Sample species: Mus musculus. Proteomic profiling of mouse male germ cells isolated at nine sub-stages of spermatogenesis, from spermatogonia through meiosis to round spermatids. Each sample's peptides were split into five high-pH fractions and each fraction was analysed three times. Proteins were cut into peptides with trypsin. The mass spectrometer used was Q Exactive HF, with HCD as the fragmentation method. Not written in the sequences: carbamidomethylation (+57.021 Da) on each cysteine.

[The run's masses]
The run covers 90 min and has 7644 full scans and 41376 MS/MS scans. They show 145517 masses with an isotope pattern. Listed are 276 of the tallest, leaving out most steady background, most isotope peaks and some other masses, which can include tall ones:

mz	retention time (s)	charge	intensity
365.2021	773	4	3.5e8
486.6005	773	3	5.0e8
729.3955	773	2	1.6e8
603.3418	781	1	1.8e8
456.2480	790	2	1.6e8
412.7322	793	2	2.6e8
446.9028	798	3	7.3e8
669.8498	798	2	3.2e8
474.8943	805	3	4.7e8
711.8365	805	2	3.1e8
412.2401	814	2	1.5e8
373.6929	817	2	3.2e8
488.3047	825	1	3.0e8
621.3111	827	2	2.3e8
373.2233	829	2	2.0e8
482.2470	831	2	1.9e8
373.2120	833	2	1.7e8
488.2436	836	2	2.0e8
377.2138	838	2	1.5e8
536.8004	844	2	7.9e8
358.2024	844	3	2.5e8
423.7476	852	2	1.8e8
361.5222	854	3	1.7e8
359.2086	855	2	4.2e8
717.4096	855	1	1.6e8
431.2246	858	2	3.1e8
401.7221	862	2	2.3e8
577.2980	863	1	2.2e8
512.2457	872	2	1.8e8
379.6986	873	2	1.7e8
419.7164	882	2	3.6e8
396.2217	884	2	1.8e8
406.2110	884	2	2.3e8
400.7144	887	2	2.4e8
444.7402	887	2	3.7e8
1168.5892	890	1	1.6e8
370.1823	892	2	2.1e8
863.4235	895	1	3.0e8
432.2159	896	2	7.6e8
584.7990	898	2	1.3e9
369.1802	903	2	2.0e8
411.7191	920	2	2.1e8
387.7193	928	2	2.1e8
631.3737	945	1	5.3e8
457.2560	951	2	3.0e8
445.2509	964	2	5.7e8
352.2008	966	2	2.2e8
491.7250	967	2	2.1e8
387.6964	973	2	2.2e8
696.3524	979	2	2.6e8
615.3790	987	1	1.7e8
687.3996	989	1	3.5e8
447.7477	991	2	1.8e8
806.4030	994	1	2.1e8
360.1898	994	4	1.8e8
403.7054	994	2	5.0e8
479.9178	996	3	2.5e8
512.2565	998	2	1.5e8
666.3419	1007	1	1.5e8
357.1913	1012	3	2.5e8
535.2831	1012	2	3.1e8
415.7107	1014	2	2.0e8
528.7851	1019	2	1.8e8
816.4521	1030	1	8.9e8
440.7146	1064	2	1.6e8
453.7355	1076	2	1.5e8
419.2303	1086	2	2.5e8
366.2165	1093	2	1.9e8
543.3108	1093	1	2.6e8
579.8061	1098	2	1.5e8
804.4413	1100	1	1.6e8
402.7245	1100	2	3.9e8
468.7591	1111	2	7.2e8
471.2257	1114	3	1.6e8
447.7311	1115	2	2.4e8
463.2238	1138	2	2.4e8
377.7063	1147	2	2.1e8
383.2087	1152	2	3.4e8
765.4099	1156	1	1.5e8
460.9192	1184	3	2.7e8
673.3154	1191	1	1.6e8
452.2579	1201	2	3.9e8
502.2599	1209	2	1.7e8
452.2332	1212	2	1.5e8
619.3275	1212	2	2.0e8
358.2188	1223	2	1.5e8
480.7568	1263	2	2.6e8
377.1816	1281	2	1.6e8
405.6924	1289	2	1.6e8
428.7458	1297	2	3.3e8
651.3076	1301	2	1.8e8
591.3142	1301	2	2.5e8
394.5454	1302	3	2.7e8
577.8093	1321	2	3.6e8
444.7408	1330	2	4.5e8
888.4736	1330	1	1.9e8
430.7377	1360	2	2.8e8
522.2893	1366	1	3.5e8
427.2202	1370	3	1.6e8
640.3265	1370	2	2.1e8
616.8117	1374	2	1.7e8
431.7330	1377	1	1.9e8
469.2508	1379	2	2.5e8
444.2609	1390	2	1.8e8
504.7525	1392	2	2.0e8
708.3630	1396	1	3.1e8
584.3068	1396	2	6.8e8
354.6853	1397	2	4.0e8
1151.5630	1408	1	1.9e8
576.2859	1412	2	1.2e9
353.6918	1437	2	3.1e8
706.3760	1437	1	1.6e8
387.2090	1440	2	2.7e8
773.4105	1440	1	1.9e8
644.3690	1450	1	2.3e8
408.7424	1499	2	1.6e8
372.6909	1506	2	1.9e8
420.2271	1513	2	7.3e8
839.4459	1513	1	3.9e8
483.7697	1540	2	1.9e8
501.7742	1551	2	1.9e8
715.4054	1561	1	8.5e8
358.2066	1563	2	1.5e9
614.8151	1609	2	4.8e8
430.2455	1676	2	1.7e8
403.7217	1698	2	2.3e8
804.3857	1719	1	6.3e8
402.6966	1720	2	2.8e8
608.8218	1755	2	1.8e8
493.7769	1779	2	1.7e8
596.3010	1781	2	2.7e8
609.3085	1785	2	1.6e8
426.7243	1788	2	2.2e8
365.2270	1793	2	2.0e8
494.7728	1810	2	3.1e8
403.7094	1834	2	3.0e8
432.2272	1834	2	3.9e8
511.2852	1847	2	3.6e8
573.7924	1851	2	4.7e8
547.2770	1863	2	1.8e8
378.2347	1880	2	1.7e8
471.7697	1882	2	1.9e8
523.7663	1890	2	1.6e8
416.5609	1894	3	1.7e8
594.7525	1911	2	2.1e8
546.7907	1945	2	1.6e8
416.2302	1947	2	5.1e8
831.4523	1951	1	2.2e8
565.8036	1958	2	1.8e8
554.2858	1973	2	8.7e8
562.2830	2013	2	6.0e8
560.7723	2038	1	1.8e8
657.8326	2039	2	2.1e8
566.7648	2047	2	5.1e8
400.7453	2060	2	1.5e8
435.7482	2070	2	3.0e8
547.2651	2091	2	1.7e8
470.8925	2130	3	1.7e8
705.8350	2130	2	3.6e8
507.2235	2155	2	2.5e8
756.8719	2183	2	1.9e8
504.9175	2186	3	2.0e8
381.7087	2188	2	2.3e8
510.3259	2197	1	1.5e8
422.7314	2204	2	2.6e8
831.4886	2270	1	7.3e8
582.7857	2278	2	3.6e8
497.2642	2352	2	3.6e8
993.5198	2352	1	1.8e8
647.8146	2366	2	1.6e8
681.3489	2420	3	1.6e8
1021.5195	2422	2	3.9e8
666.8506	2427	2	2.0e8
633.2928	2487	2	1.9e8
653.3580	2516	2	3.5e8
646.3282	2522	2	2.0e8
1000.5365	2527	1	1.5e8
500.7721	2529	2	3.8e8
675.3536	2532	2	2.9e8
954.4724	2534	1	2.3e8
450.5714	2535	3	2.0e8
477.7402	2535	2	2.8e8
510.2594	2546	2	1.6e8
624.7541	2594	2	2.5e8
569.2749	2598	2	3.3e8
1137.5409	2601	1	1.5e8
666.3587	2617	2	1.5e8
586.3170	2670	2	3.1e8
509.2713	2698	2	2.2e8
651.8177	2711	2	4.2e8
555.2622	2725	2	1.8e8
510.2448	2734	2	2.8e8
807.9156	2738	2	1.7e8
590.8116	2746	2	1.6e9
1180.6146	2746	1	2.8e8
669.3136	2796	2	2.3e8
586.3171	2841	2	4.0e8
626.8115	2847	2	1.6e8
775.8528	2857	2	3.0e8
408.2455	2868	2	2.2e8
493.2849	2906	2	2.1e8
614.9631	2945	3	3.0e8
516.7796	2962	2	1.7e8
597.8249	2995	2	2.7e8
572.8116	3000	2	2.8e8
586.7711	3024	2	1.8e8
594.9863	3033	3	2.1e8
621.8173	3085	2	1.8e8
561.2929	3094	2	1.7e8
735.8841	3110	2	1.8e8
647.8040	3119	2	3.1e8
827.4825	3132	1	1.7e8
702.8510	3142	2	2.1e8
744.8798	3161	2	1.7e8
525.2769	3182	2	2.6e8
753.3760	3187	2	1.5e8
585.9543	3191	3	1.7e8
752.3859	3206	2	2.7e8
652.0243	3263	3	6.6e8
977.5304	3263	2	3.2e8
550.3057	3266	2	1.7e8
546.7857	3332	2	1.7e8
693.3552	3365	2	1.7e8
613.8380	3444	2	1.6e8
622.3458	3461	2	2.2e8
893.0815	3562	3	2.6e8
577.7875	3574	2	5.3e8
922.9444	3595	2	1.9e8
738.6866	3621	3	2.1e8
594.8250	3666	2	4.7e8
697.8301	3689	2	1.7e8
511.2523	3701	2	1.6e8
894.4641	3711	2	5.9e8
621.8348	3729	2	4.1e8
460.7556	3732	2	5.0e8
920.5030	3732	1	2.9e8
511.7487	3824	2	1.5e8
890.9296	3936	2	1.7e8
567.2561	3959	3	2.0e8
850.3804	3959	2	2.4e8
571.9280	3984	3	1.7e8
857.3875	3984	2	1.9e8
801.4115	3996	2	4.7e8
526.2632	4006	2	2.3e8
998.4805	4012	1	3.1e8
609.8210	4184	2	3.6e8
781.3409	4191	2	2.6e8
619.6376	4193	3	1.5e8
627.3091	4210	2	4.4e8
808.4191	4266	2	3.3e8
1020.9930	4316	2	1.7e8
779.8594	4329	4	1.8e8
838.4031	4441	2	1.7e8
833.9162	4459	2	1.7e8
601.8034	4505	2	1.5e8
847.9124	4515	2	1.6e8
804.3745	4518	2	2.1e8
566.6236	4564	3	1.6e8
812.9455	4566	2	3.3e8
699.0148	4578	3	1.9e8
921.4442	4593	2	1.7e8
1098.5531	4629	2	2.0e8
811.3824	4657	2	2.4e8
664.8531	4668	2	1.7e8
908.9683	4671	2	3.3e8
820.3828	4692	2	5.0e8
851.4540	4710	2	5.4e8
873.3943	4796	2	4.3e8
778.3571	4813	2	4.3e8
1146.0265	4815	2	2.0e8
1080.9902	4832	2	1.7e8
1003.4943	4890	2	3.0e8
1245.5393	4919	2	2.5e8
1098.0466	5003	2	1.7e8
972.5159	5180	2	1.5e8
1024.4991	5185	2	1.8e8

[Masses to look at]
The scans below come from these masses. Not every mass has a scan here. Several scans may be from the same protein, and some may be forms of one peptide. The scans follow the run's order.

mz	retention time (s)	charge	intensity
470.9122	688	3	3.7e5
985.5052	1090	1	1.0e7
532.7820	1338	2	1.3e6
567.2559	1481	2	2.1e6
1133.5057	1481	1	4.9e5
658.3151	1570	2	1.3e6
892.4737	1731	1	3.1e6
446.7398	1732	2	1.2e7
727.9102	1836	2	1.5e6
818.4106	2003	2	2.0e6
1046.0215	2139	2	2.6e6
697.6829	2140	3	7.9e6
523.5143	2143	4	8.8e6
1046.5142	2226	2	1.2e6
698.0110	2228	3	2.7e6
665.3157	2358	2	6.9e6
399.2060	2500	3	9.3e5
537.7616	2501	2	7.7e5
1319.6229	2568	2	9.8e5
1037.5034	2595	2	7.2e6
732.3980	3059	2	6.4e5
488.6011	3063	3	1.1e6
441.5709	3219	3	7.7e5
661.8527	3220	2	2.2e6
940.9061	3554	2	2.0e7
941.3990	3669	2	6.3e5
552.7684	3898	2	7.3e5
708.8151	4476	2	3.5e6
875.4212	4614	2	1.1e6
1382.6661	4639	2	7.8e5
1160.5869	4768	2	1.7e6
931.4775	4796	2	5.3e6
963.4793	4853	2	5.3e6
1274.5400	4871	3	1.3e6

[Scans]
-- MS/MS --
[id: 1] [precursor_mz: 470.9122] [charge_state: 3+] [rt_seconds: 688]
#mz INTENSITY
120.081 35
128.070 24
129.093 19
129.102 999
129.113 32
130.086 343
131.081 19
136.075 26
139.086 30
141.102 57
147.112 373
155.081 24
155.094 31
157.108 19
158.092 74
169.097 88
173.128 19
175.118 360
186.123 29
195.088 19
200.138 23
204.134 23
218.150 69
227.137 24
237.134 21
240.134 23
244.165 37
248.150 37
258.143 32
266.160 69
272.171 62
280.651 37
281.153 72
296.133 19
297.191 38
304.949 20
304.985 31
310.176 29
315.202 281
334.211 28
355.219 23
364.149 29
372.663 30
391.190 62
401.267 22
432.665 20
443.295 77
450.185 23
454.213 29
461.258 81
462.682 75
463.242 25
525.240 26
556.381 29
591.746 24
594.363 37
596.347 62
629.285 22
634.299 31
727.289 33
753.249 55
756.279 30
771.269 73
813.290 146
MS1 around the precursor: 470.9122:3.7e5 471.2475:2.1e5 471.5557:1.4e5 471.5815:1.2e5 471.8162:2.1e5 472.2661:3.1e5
Fragment assignments:
  147.112 y1 +K
  218.150 y2 +A
  315.202 y3 +P
  443.295 y4 +K
  556.381 y5 +L
  266.160 b2 +HK
  525.240 b5 +GSD
  364.149 b7^2 +SD
  129.102 y1-H2O
  130.086 y1-NH3
  200.138 y2-H2O
  297.191 y3-H2O
  334.211 y6-NH3^2
  248.150 b2-H2O
Candidate peptides: {"HKGSDSDQLKPAK": 0.99}

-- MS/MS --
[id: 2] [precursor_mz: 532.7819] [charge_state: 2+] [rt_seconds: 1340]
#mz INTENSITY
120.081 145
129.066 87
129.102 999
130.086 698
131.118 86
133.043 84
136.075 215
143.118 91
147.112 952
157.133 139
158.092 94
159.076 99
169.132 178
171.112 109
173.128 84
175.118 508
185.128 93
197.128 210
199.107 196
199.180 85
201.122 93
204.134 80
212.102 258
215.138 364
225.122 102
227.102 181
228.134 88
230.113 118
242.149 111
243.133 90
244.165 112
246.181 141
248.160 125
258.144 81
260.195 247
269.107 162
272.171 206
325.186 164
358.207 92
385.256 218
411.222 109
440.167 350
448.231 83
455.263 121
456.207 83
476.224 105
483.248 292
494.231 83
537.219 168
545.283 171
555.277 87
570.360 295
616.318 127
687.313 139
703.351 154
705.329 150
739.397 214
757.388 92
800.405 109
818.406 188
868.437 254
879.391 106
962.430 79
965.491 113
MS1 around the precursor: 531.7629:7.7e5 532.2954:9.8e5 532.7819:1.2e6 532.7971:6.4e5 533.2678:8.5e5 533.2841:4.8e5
Fragment assignments:
  147.112 y1 +K
  248.160 y2 +T
  411.222 y3 +Y
  739.397 y6 +TQV
  868.437 y7 +E
  965.491 y8 +P
  483.248 y8^2
  197.128 b2 +VP
  555.277 b5 +ETQ
  129.102 y1-H2O
  130.086 y1-NH3
  169.132 a2
  456.207 PETQ internal
  136.075 Y immonium
Candidate peptides: {"VPETQVYTK": 0.99}

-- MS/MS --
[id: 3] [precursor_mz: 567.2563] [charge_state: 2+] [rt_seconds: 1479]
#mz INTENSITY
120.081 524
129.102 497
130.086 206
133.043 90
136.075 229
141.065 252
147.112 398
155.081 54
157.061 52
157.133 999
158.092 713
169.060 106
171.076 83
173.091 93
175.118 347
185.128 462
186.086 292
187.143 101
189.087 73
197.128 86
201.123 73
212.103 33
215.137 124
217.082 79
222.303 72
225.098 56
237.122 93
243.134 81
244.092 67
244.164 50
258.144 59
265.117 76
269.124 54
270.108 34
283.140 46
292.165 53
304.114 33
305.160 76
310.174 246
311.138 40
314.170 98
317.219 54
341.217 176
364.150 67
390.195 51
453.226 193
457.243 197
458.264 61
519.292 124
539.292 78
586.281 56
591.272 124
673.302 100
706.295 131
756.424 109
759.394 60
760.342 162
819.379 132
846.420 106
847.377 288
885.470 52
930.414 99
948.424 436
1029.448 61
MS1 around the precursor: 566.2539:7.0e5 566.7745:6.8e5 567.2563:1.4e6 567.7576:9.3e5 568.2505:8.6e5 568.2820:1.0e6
Fragment assignments:
  147.112 y1 +K
  310.174 y2 +Y
  457.243 y3 +F
  586.281 y4 +E
  760.342 y6 +SS
  847.377 y7 +S
  948.424 y8 +T
  186.086 b2 +NA
  129.102 y1-H2O
  130.086 y1-NH3
  292.165 y2-H2O
  930.414 y8-H2O
  169.060 b2-NH3
  269.124 b3-H2O
  270.108 b3-NH3
  158.092 a2
  304.114 SSE internal
  364.150 SEF internal
  120.081 F immonium
  136.075 Y immonium
Candidate peptides: {"NATSSSEFYK": 0.99}

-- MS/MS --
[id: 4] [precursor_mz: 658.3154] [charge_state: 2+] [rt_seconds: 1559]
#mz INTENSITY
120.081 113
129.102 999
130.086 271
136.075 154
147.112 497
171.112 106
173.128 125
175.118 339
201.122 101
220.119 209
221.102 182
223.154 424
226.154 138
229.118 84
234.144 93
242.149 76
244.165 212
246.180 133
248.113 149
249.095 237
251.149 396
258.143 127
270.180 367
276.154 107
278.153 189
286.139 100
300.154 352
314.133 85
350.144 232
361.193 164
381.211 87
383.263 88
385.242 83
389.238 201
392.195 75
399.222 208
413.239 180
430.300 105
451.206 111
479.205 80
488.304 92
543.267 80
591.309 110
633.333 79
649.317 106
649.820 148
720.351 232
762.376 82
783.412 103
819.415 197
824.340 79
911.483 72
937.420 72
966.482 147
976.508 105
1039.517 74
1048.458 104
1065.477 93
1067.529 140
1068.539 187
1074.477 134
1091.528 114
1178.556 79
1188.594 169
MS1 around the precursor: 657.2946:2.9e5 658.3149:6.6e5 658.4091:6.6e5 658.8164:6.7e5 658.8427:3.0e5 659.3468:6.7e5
Fragment assignments:
  147.112 y1 +K
  278.153 y2 +M
  392.195 y3 +N
  824.340 y7
  937.420 y8 +L
  1065.477 y9 +Q
  1178.556 y10 +L
  251.149 b2 +HL
  129.102 y1-H2O
  130.086 y1-NH3
  1048.458 y9-NH3
  361.193 b3-H2O
  223.154 a2
  649.317 precursor-H2O^2
  649.820 precursor-H2O^2 isotope
Candidate peptides: {"HLQLSESENMK": 0.99}

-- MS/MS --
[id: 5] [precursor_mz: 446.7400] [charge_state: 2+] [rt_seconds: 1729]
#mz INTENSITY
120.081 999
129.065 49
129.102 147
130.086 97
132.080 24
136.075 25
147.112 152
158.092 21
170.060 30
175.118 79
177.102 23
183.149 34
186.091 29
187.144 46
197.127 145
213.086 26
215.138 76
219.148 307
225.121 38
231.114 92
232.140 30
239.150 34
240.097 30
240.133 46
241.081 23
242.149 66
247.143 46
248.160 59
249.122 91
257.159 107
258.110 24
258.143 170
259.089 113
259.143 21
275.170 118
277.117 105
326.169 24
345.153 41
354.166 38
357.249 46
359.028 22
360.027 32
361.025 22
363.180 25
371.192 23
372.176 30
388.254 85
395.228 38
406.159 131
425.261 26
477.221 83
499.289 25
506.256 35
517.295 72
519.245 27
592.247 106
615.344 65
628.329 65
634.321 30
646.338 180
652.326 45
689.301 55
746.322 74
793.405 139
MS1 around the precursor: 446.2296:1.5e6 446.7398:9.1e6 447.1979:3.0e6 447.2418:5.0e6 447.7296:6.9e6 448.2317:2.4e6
Fragment assignments:
  147.112 y1 +K
  275.170 y2 +Q
  388.254 y3 +I
  517.295 y4 +E
  646.338 y5 +E
  793.405 y6 +F
  247.143 b2 +VF
  129.102 y1-H2O
  130.086 y1-NH3
  257.159 y2-H2O
  258.143 y2-NH3
  499.289 y4-H2O
  628.329 y5-H2O
  219.148 a2
  241.081 EE-H2O internal
  242.149 IQ internal
  249.122 FE-CO internal
  259.089 EE internal
  277.117 FE internal
  354.166 EEI-H2O internal
  371.192 EIQ internal
  372.176 EEI internal
  406.159 FEE internal
  519.245 FEEI internal
  120.081 F immonium
Candidate peptides: {"VFEEIQK": 0.99}
Probably mixed in: FGPDNMGR, 2+, precursor 447.20. Ions: y1 175.118, y2 232.140, y3 363.180, y4 477.221, y5 592.247, y6 689.301, y7 746.322

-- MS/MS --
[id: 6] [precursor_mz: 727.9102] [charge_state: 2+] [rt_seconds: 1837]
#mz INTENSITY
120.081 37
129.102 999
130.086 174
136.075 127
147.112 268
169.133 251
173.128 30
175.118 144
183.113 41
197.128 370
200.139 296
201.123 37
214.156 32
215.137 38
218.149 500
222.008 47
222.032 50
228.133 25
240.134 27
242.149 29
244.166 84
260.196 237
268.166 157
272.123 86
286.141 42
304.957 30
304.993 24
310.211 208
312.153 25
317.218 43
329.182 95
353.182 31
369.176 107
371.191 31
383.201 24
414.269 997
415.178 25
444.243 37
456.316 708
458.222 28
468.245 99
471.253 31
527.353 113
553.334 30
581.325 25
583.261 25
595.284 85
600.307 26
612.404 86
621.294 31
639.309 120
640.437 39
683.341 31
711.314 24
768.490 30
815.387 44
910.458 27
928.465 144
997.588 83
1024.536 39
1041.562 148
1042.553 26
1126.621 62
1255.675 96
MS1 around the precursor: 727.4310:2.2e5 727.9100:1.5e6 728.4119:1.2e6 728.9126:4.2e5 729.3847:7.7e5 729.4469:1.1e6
Fragment assignments:
  147.112 y1 +K
  218.149 y2 +A
  317.218 y3 +V
  414.269 y4 +P
  527.353 y5 +I
  640.437 y6 +I
  768.490 y7 +Q
  997.588 y9 +TQ
  1255.675 y11 +EE
  200.139 b2 +AK
  329.182 b3 +E
  458.222 b4 +E
  815.387 b7 +TQQ
  928.465 b8 +I
  1041.562 b9 +I
  129.102 y1-H2O
  130.086 y1-NH3
  201.123 y2-NH3
  183.113 b2-NH3
  312.153 b3-NH3
  910.458 b8-H2O
  1024.536 b9-NH3
  169.133 PV-CO internal
  197.128 PV internal
  214.156 QI-CO internal
  242.149 QI internal
  268.166 PVA internal
  310.211 IPV internal
  471.253 TQQI internal
Candidate peptides: {"AKEETQQIIPVAK": 0.99}

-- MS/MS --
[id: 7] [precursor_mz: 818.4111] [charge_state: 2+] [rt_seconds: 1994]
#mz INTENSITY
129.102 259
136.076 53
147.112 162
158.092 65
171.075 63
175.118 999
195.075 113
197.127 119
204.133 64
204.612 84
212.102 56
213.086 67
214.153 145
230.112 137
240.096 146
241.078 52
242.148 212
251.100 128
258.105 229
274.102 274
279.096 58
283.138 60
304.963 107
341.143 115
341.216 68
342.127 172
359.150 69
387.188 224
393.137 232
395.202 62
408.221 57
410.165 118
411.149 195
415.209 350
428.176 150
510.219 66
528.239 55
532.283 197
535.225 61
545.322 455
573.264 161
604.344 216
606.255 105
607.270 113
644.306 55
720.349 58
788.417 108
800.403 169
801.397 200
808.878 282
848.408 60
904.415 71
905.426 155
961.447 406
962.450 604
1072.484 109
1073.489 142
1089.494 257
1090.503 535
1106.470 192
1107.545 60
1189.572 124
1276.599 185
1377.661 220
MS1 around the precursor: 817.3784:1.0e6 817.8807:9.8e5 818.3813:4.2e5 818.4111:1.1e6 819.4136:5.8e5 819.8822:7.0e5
Fragment assignments: no ion series assigned
Candidate peptides: none found

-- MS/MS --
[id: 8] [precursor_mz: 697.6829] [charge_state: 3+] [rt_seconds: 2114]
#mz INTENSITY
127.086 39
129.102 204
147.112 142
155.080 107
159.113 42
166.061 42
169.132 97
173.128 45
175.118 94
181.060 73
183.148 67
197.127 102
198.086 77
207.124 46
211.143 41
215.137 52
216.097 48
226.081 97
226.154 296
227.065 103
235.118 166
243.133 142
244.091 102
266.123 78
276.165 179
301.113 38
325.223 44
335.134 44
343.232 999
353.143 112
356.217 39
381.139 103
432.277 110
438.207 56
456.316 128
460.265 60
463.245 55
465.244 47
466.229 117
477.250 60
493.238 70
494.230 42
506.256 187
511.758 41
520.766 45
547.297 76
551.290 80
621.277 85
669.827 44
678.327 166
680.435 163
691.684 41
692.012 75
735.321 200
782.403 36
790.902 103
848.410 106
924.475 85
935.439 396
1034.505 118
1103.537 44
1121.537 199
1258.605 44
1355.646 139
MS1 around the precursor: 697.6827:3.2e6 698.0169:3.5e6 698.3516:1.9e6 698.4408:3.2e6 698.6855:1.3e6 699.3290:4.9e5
Fragment assignments:
  175.118 y1 +R
  276.165 y2 +T
  506.256 y4 +TE
  621.277 y5 +D
  735.321 y6 +N
  848.410 y7 +L
  935.439 y8 +S
  1034.505 y9 +V
  1121.537 y10 +S
  1258.605 y11 +H
  1355.646 y12 +P
  678.327 y12^2
  790.902 y14^2 +PK
  924.475 y17^2 +GPL
  244.091 b2 +QD
  301.113 b3 +G
  1103.537 y10-H2O
  226.081 b2-H2O
  227.065 b2-NH3
  381.139 b4-NH3
  493.238 b5-H2O
  216.097 a2
  691.684 precursor-H2O^3
  692.012 precursor-NH3^3
  127.086 GP-CO internal
  155.080 GP internal
  183.148 PL-CO internal
  207.124 PH-CO internal
  211.143 PL internal
  226.154 PK internal
  235.118 PH internal
  460.265 PKPH internal
  547.297 PKPHS internal
Candidate peptides: {"QDGPLPKPHSVSLNDTETR": 0.99}

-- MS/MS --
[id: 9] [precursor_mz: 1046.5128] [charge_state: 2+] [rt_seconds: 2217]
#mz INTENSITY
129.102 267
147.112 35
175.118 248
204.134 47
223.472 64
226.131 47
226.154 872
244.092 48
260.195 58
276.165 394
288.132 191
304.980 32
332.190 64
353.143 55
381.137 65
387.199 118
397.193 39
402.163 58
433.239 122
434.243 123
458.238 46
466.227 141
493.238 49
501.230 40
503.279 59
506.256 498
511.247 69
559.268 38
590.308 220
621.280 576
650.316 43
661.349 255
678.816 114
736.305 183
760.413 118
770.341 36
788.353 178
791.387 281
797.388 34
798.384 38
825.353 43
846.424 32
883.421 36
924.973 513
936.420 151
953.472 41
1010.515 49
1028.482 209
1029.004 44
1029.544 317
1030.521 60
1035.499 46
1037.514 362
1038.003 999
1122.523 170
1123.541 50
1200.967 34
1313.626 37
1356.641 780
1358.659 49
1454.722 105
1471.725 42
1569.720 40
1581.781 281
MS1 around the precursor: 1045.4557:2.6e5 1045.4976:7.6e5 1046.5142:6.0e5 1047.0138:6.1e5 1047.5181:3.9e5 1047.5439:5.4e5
Compared with scan 8, this peptide measures about 0.98 Da heavier. Recurring here: that scan's b2, y1, y2, y4 and y5. Shifted by that mass: scan 8's y6 to 736.305, y8 to 936.420, y9 to 1035.499, y10 to 1122.523, y12 to 1356.641.
Fragment assignments:
  175.118 y1 +R
  276.165 y2 +T
  506.256 y4 +TE
  621.280 y5 +D
  736.305 y6 +N[Deamidated]
  936.420 y8 +SL
  1035.499 y9 +V
  1122.523 y10 +S
  1356.641 y12 +PH
  678.816 y12^2
  1581.781 y14 +PK
  791.387 y14^2
  924.973 y17^2 +GPL
  244.092 b2 +QD
  511.247 b5 +GPL
  1471.725 b14
  387.199 y3-H2O
  381.137 b4-NH3
  493.238 b5-H2O
  953.472 b9-NH3
  1454.722 b14-NH3
  1037.514 precursor-H2O^2
  1038.003 precursor-NH3^2
  226.154 PK internal
Candidate peptides: {"QDGPLPKPHSVSLN[Deamidated]DTETR": 0.99}

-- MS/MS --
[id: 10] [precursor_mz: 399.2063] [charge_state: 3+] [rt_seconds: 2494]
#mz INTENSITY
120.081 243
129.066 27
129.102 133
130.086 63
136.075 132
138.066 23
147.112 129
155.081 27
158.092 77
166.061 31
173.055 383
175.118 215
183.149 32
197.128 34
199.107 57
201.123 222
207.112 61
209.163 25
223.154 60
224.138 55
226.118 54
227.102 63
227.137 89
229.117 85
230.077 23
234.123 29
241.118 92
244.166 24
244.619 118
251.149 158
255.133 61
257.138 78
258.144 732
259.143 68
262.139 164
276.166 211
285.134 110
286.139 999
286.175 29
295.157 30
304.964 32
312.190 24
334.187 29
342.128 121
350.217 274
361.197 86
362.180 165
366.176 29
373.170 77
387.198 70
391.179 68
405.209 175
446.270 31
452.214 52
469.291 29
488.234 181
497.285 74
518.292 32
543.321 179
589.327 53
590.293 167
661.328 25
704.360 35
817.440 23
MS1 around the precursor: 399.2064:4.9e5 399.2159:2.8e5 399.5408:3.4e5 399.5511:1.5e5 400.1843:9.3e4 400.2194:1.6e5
Fragment assignments:
  147.112 y1 +K
  262.139 y2 +D
  391.179 y3 +E
  488.234 y4 +P
  244.619 y4^2
  350.217 b3 +VLH
  497.285 b4 +F
  129.102 y1-H2O
  130.086 y1-NH3
  373.170 y3-H2O
  469.291 a4
  120.081 F immonium
Candidate peptides: {"VLHFPNPEDK": 0.99}

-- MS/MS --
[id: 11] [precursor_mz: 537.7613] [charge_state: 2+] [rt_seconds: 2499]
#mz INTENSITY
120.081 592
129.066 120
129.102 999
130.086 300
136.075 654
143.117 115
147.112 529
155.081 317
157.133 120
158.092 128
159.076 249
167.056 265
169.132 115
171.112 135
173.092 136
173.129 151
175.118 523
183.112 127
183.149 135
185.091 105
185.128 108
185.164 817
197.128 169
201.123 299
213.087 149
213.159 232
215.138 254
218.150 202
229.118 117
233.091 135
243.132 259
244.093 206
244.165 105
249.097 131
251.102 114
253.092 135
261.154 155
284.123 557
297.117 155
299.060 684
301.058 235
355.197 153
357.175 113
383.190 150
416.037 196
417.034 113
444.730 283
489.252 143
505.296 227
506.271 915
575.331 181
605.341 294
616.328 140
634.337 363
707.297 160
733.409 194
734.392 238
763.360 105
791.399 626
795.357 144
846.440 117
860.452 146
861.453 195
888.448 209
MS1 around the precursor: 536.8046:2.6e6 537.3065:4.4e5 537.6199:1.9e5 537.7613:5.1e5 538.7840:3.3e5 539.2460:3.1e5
Fragment assignments:
  175.118 y1 +R
  506.271 y4 +PSF
  605.341 y5 +V
  791.399 y7 +GE
  888.448 y8 +P
  444.730 y8^2
  284.123 b3 +DAP
  158.092 y1-NH3
  489.252 y4-NH3
  159.076 a2
  383.190 PGEV internal
  120.081 F immonium
Candidate peptides: {"DAPGEVPSFR": 0.99}

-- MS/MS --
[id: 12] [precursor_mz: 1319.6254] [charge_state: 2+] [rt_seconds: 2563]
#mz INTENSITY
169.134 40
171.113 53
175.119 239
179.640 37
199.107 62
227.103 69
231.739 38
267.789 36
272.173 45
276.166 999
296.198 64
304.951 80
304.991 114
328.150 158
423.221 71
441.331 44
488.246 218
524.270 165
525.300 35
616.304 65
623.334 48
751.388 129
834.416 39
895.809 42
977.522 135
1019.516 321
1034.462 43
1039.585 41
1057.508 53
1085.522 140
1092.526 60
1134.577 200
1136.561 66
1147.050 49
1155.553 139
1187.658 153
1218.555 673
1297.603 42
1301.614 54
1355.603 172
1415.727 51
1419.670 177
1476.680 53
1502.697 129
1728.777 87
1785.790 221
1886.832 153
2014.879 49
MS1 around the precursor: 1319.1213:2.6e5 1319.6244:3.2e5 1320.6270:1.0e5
Fragment assignments:
  175.119 y1 +R
  276.166 y2 +T
  488.246 y4 +PD
  616.304 y5 +Q
  1034.462 y9
  1218.555 y11 +PS
  1355.603 y12 +H
  1502.697 y13 +F
  1728.777 y15 +PE
  1785.790 y16 +G
  1886.832 y17 +T
  2014.879 y18 +Q
  1057.508 y19^2 +V
  1155.553 y21^2 +PV
  199.107 b2 +TP
  328.150 b3 +E
  524.270 b5 +PV
  623.334 b6 +V
  751.388 b7 +Q
  1419.670 b13
  1147.050 y21-NH3^2
  171.113 a2
  227.103 PE internal
  296.198 PVV internal
  423.221 PEPV internal
  525.300 PVVQT internal
Candidate peptides: {"TPEPVVQTGPEFHPSTSTEQPDTR picked at isotope +1": 0.99}

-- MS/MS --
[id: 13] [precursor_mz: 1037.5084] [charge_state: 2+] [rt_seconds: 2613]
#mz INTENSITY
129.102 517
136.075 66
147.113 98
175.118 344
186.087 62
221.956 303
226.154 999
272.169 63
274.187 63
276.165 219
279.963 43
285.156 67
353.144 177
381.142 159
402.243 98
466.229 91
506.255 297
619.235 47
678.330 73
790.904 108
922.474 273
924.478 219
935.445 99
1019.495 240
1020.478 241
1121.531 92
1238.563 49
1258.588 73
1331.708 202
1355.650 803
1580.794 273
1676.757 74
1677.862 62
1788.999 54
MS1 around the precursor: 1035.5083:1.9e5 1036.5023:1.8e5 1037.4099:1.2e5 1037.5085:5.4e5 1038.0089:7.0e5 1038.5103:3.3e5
Against scan 8, the neutral mass is about 17.02 Da lighter. Shared peaks include scan 8's y4, y8, y10, y11, y12, y12^2, y14^2 and y17^2.
Fragment assignments:
  175.118 y1 +R
  276.165 y2 +T
  506.255 y4 +TE
  935.445 y8
  1121.531 y10 +SV
  1258.588 y11 +H
  1355.650 y12 +P
  678.330 y12^2
  1580.794 y14 +PK
  790.904 y14^2
  924.478 y17^2 +GPL
  381.142 b4
  353.144 a4
  226.154 PK internal
Candidate peptides: {"[Gln->pyro-Glu]-QDGPLPKPHSVSLNDTETR": 0.99}

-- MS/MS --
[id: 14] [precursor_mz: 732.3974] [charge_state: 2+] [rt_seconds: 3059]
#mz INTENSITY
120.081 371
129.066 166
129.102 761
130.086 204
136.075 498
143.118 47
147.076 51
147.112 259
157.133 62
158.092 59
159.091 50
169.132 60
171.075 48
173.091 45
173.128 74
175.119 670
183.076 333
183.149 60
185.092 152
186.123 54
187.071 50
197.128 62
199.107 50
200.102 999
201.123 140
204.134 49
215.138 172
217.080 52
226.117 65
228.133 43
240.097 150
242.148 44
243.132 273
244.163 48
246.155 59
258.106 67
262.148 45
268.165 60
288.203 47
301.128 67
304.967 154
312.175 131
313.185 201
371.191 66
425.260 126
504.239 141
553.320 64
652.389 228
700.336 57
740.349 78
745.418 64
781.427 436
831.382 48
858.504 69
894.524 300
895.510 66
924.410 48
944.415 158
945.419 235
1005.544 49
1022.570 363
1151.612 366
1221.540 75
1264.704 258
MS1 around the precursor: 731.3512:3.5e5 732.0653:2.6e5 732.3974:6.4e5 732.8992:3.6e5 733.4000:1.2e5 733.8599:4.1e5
Fragment assignments:
  175.119 y1 +R
  312.175 y2 +H
  425.260 y3 +L
  553.320 y4 +Q
  652.389 y5 +V
  781.427 y6 +E
  894.524 y7 +L
  1022.570 y8 +Q
  1151.612 y9 +E
  1264.704 y10 +L
  200.102 b2 +AQ
  313.185 b3 +L
  158.092 y1-NH3
  1005.544 y8-NH3
  183.076 b2-NH3
  215.138 LE-CO internal
  228.133 VQ internal
  240.097 EQ-H2O internal
  242.148 QL internal
  243.132 LE internal
  258.106 EQ internal
  371.191 QLE internal
Candidate peptides: {"AQLEQLEVQLHR": 0.99}

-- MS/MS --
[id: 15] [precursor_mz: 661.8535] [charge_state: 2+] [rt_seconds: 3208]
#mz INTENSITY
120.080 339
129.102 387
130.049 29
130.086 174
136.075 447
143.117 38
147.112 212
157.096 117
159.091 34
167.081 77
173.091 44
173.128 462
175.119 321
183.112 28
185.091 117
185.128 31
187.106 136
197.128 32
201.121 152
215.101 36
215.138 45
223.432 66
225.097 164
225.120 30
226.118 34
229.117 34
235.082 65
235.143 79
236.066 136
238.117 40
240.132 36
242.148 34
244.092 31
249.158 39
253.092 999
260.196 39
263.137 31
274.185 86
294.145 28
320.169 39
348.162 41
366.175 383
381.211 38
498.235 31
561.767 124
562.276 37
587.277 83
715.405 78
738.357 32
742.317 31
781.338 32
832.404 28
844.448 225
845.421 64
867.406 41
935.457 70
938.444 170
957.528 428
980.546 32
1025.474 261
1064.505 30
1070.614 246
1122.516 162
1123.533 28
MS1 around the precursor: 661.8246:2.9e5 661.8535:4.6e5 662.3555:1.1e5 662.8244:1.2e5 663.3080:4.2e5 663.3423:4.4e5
Fragment assignments:
  175.119 y1 +R
  274.185 y2 +V
  715.405 y6
  844.448 y7 +E
  957.528 y8 +I
  1070.614 y9 +I
  253.092 b2 +DH
  366.175 b3 +I
  235.082 b2-H2O
  348.162 b3-H2O
  225.097 a2
Candidate peptides: {"DHIIEALQEVR": 0.99}
Probably mixed in: TVPSAEELDSFK, 2+, precursor 661.82. Ions: y1 147.112, b2 201.121, y3 381.211, y7 867.406, y8 938.444, y9 1025.474

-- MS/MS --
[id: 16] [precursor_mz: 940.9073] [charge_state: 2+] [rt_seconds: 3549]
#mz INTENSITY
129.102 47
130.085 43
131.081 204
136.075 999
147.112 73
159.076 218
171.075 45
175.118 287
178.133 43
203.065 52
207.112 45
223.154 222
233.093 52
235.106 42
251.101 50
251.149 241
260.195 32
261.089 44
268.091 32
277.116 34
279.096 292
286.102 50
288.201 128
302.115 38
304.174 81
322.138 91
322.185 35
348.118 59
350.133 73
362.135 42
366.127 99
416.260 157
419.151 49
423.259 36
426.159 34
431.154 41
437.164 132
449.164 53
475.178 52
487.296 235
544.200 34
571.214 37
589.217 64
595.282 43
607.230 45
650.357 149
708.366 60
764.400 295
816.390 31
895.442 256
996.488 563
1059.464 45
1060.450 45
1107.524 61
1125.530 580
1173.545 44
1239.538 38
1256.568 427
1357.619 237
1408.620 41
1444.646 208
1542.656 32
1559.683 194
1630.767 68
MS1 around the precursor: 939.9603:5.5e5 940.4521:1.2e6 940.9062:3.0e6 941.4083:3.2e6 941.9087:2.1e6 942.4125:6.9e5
Fragment assignments:
  175.118 y1 +R
  288.201 y2 +I
  416.260 y3 +Q
  487.296 y4 +A
  650.357 y5 +Y
  764.400 y6 +N
  895.442 y7 +M
  996.488 y8 +T
  1125.530 y9 +E
  1256.568 y10 +M
  1357.619 y11 +T
  1444.646 y12 +S
  1559.683 y13 +D
  159.076 b2 +SA
  322.138 b3 +Y
  437.164 b4 +D
  1107.524 y9-H2O
  1239.538 y10-NH3
  1542.656 y13-NH3
  419.151 b4-H2O
  607.230 b6-H2O
  131.081 a2
  203.065 DS internal
  207.112 AY-CO internal
  233.093 TM internal
  235.106 AY internal
  251.101 YD-CO internal
  261.089 ME internal
  279.096 YD internal
  348.118 YDS-H2O internal
  350.133 AYD internal
  362.135 TME internal
  366.127 YDS internal
  449.164 STME internal
  136.075 Y immonium
Candidate peptides: {"SAYDSTMETMNYAQIR": 0.99}

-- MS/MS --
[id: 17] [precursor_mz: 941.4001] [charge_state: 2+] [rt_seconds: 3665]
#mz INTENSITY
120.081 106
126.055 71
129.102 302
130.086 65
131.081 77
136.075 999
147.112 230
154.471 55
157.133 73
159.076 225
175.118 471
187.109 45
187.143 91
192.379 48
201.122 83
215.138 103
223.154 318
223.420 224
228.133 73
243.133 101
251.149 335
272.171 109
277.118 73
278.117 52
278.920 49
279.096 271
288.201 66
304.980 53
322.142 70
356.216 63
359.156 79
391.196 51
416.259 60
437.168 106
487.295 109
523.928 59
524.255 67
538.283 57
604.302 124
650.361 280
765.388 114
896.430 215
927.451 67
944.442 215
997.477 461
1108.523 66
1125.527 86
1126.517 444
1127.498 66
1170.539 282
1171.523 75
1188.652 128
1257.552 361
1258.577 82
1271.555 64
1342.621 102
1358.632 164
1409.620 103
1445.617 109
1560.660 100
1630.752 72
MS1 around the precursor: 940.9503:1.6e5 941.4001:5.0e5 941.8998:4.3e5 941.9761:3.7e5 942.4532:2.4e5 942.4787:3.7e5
Compared with scan 16, the neutral mass is about 0.99 Da heavier. Shared peaks include that scan's b2, b3, b4, y1, y2, y3, y4 and y5. Shifted by that mass: that scan's y6 to 765.388, y7 to 896.430, y8 to 997.477, y9 to 1126.517, y10 to 1257.552.
Fragment assignments:
  175.118 y1 +R
  288.201 y2 +I
  416.259 y3 +Q
  487.295 y4 +A
  650.361 y5 +Y
  765.388 y6 +N[Deamidated]
  896.430 y7 +M
  997.477 y8 +T
  1126.517 y9 +E
  1257.552 y10 +M
  1445.617 y12 +ST
  1560.660 y13 +D
  159.076 b2 +SA
  322.142 b3 +Y
  437.168 b4 +D
  1108.523 y9-H2O
  131.081 a2
  279.096 YD internal
  136.075 Y immonium
Candidate peptides: {"SAYDSTMETMN[Deamidated]YAQIR": 0.99}

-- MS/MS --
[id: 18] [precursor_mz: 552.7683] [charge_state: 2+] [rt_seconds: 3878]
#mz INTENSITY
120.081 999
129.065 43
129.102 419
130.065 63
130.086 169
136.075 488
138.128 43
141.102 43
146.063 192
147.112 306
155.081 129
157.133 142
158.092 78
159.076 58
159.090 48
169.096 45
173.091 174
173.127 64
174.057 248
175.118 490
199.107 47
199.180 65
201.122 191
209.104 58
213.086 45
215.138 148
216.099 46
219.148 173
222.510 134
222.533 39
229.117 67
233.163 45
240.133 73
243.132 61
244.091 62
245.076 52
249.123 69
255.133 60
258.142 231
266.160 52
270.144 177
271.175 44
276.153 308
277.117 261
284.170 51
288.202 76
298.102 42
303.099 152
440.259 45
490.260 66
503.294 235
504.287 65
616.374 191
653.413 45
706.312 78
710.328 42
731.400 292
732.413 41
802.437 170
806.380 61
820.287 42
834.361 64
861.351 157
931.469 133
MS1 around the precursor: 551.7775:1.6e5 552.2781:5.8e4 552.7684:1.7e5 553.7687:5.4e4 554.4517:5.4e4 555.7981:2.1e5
Fragment assignments:
  175.118 y1 +R
  288.202 y2 +L
  503.294 y4 +TN
  616.374 y5 +I
  731.400 y6 +D
  802.437 y7 +A
  174.057 b1 +[Acetyl]-M
  303.099 b2 +E
  158.092 y1-NH3
  271.175 y2-NH3
  146.063 a1
Candidate peptides: {"[Acetyl]-MEADITNLR": 0.99}

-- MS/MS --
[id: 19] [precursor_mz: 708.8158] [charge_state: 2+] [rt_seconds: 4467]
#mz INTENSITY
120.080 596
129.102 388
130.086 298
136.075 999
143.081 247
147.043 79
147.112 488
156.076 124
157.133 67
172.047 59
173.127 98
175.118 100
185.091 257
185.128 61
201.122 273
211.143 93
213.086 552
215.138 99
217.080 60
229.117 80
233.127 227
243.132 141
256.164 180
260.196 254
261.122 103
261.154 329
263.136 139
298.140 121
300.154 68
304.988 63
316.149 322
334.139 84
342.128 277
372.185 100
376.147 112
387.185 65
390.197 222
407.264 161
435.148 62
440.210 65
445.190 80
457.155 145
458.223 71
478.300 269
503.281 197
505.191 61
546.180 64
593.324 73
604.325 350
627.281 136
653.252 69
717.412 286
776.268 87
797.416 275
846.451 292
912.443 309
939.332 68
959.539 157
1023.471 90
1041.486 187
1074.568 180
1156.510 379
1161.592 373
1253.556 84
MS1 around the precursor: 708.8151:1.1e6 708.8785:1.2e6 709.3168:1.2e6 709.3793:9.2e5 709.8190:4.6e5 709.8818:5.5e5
Fragment assignments:
  147.112 y1 +K
  260.196 y2 +L
  407.264 y3 +F
  478.300 y4 +A
  593.324 y5 +D
  797.416 y7 +GF
  912.443 y8 +N[Deamidated]
  1041.486 y9 +E
  1156.510 y10 +D
  1253.556 y11 +P
  627.281 y11^2
  261.122 b2 +YP
  376.147 b3 +D
  505.191 b4 +E
  939.332 b8
  129.102 y1-H2O
  130.086 y1-NH3
  1023.471 y9-H2O
  233.127 a2
  185.091 PD-CO internal
  213.086 PD internal
  334.139 FDA internal
  342.128 PDE internal
  435.148 N[Deamidated]GFD internal
  457.155 PDEN[Deamidated] internal
  120.080 F immonium
  136.075 Y immonium
Candidate peptides: {"YPDEN[Deamidated]GFDAFLK": 0.99}

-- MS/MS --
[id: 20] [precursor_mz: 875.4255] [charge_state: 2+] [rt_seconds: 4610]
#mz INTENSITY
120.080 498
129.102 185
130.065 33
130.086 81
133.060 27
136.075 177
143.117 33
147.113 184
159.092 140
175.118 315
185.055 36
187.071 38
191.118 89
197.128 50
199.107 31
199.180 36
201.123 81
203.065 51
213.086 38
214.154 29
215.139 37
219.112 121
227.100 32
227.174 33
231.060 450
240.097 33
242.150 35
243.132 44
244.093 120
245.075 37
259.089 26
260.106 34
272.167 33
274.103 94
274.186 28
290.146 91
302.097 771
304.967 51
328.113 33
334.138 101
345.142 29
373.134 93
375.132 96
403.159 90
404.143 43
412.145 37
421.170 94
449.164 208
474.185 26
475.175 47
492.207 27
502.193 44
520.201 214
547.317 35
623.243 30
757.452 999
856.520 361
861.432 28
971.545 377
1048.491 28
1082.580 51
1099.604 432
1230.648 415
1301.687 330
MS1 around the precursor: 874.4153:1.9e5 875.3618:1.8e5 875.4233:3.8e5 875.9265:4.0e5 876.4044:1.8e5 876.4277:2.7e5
Fragment assignments:
  175.118 y1 +R
  274.186 y2 +V
  547.317 y5 +SSV
  757.452 y7 +PL
  856.520 y8 +V
  971.545 y9 +D
  1099.604 y10 +Q
  1230.648 y11 +M
  1301.687 y12 +A
  231.060 b2 +DD
  302.097 b3 +A
  449.164 b4 +F
  520.201 b5 +A
  1082.580 y10-NH3
  502.193 b5-H2O
  203.065 a2
  274.103 a3
  421.170 a4
  492.207 a5
  187.071 DA internal
  191.118 AF-CO internal
  197.128 VP internal
  201.123 LS internal
  219.112 AF internal
  244.093 QD internal
  260.106 MQ internal
  290.146 AFA internal
  334.138 DAF internal
  375.132 MQD internal
  120.080 F immonium
Candidate peptides: {"DDAFAMQDVPLSSVVR": 0.99}

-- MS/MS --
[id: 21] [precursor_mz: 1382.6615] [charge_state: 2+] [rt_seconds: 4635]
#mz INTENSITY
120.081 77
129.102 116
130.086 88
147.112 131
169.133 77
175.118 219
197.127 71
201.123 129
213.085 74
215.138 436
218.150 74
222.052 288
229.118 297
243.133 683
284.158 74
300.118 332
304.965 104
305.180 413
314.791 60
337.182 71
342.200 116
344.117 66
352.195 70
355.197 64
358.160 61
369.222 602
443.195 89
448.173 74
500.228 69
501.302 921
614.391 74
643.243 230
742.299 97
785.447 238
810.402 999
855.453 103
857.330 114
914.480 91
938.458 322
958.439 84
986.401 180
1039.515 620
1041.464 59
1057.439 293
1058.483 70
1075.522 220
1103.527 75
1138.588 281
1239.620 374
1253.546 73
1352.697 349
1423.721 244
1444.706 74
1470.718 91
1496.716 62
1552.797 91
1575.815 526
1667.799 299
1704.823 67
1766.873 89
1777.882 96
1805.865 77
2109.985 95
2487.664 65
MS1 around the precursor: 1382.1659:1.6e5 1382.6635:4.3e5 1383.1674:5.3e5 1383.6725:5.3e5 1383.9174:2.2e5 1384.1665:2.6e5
Fragment assignments:
  175.118 y1 +R
  369.222 y3 +PP
  810.402 y7
  938.458 y8 +Q
  1039.515 y9 +T
  1138.588 y10 +V
  1239.620 y11 +T
  1352.697 y12 +L
  1423.721 y13 +A
  1552.797 y14 +E
  1667.799 y15 +D
  1766.873 y16 +V
  2109.985 y19 +PMD
  243.133 b2 +EI
  352.195 y3-NH3
  215.138 a2
  201.123 TV internal
  213.085 PD internal
  300.118 PDS internal
Candidate peptides: {"EIIPDSPMDVDEALTVTQPESQPPR": 0.99}

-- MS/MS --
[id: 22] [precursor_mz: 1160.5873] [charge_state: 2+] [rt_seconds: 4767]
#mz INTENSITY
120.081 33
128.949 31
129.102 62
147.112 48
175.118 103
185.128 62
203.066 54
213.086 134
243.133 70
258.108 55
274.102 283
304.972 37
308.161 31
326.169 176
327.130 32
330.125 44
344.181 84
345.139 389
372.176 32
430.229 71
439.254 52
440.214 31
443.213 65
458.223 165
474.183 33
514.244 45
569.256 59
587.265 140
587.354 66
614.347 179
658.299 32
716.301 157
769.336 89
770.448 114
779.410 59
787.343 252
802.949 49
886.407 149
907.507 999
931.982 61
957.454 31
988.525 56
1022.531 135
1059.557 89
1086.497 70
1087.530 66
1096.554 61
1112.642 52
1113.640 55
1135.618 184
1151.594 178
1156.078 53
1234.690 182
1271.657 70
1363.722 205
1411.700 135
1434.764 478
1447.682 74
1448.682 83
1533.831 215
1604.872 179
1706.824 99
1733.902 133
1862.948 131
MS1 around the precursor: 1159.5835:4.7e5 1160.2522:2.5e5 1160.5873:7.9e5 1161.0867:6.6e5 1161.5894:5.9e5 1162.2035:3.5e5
Fragment assignments:
  147.112 y1 +K
  614.347 y5
  770.448 y6 +R
  907.507 y7 +H
  1022.531 y8 +D
  1135.618 y9 +L
  1234.690 y10 +V
  1363.722 y11 +E
  1434.764 y12 +A
  1533.831 y13 +V
  1604.872 y14 +A
  1733.902 y15 +E
  1862.948 y16 +E
  931.982 y16^2
  988.525 y17^2 +L
  1059.557 y19^2 +AA
  203.066 b2 +SD
  274.102 b3 +A
  345.139 b4 +A
  458.223 b5 +L
  587.265 b6 +E
  716.301 b7 +E
  787.343 b8 +A
  886.407 b9 +V
  957.454 b10 +A
  1086.497 b11 +E
  1706.824 b16
  1087.530 b20^2
  129.102 y1-H2O
  327.130 b4-H2O
  440.214 b5-H2O
  569.256 b6-H2O
  769.336 b8-H2O
  430.229 a5
  1151.594 precursor-H2O^2
  185.128 AL internal
  243.133 LE internal
  258.108 EQ internal
  330.125 EEA internal
  372.176 LEE internal
  443.213 ALEE internal
Candidate peptides: {"SDAALEEAVAEVLDHRPIEQK": 0.99}

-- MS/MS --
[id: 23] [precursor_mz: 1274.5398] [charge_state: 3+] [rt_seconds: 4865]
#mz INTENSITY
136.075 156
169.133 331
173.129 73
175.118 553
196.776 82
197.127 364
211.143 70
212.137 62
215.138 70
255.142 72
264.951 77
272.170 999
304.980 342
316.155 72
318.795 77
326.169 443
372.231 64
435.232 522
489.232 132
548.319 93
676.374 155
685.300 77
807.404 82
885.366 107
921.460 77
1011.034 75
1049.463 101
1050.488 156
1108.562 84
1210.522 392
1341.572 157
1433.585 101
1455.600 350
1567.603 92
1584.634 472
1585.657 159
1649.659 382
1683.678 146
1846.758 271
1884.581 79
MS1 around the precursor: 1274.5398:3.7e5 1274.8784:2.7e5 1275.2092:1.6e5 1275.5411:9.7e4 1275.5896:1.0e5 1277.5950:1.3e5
Fragment assignments:
  175.118 y1 +R
  272.170 y2 +P
  435.232 y3 +Y
  548.319 y4 +L
  676.374 y5 +Q
  807.404 y6 +M
  921.460 y7 +N
  1050.488 y8 +E
  1210.522 y9 +C
  1341.572 y10 +M
  1455.600 y11 +N
  1584.634 y12 +E
  1846.758 y14 +YV
  885.366 b7
  1433.585 b11
  1649.659 b13 +TD
  255.142 y2-NH3
  1567.603 y12-NH3
  215.138 a2
  169.133 PV-CO internal
  197.127 PV internal
  326.169 PVE internal
  489.232 PVEY internal
  136.075 Y immonium
Candidate peptides: {"IEDNEFHYQEQTDPVEYVENMCENMQLYPR picked at isotope +1": 0.99}

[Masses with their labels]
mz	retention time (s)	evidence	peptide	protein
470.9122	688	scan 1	HKGSDSDQLKPAK	Etfdh
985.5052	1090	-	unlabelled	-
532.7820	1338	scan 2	VPETQVYTK	Rbm44
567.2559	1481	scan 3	NATSSSEFYK	Amot
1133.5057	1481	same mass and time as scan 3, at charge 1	NATSSSEFYK	Amot
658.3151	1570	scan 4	HLQLSESENMK	Spdl1
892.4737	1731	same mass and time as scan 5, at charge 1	VFEEIQK	Nrdc
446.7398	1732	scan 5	VFEEIQK	Nrdc
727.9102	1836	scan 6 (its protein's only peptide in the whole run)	AKEETQQIIPVAK	Gzmc (or a close relative) (rests on one peptide)
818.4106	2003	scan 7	unlabelled	-
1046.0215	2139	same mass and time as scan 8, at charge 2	QDGPLPKPHSVSLNDTETR	Vapa
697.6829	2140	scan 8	QDGPLPKPHSVSLNDTETR	Vapa
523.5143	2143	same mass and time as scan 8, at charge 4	QDGPLPKPHSVSLNDTETR	Vapa
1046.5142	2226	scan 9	QDGPLPKPHSVSLN[Deamidated]DTETR	Vapa
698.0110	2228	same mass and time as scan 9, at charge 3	QDGPLPKPHSVSLN[Deamidated]DTETR	Vapa
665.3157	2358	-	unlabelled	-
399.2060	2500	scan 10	VLHFPNPEDK	Rab3gap1
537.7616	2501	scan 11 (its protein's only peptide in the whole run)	DAPGEVPSFR	Ret (rests on one peptide)
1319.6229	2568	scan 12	TPEPVVQTGPEFHPSTSTEQPDTR picked at isotope +1	Mdc1
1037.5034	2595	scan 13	[Gln->pyro-Glu]-QDGPLPKPHSVSLNDTETR	Vapa
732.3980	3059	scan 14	AQLEQLEVQLHR	Spdl1
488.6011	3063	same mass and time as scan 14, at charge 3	AQLEQLEVQLHR	Spdl1
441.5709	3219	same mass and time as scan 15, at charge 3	DHIIEALQEVR	Rbm44
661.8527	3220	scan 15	DHIIEALQEVR	Rbm44
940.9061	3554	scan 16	SAYDSTMETMNYAQIR	Acly
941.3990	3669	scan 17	SAYDSTMETMN[Deamidated]YAQIR	Acly
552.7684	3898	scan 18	[Acetyl]-MEADITNLR	Spdl1
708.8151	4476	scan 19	YPDEN[Deamidated]GFDAFLK	Nrdc
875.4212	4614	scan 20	DDAFAMQDVPLSSVVR	Mrpl11
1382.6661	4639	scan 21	EIIPDSPMDVDEALTVTQPESQPPR	Mdc1
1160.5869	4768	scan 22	SDAALEEAVAEVLDHRPIEQK	Prune1
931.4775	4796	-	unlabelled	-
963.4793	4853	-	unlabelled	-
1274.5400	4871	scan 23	IEDNEFHYQEQTDPVEYVENMCENMQLYPR picked at isotope +1	Nrdc

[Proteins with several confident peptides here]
- Scans 2 and 15: 2 peptides of RNA-binding protein 44 (Rbm44, Q3V089). These scans cover residues 298-306 and 974-984 of its 1013 residues.
- Scans 4, 14 and 18: 3 peptides of Protein Spindly (Spdl1, Q923A2). These scans cover residues 1-9, 88-99 and 418-428 of its 608 residues.
- Scans 5, 19 and 23: 3 peptides of Nardilysin (Nrdc, Q8BHG1). These scans cover residues 257-268 and 552-588 of its 1161 residues.
- Scans 12 and 21: 2 peptides of Mediator of DNA damage checkpoint protein 1 (Mdc1, Q5PSV9). These scans cover residues 456-480 and 1252-1275 of its 1707 residues.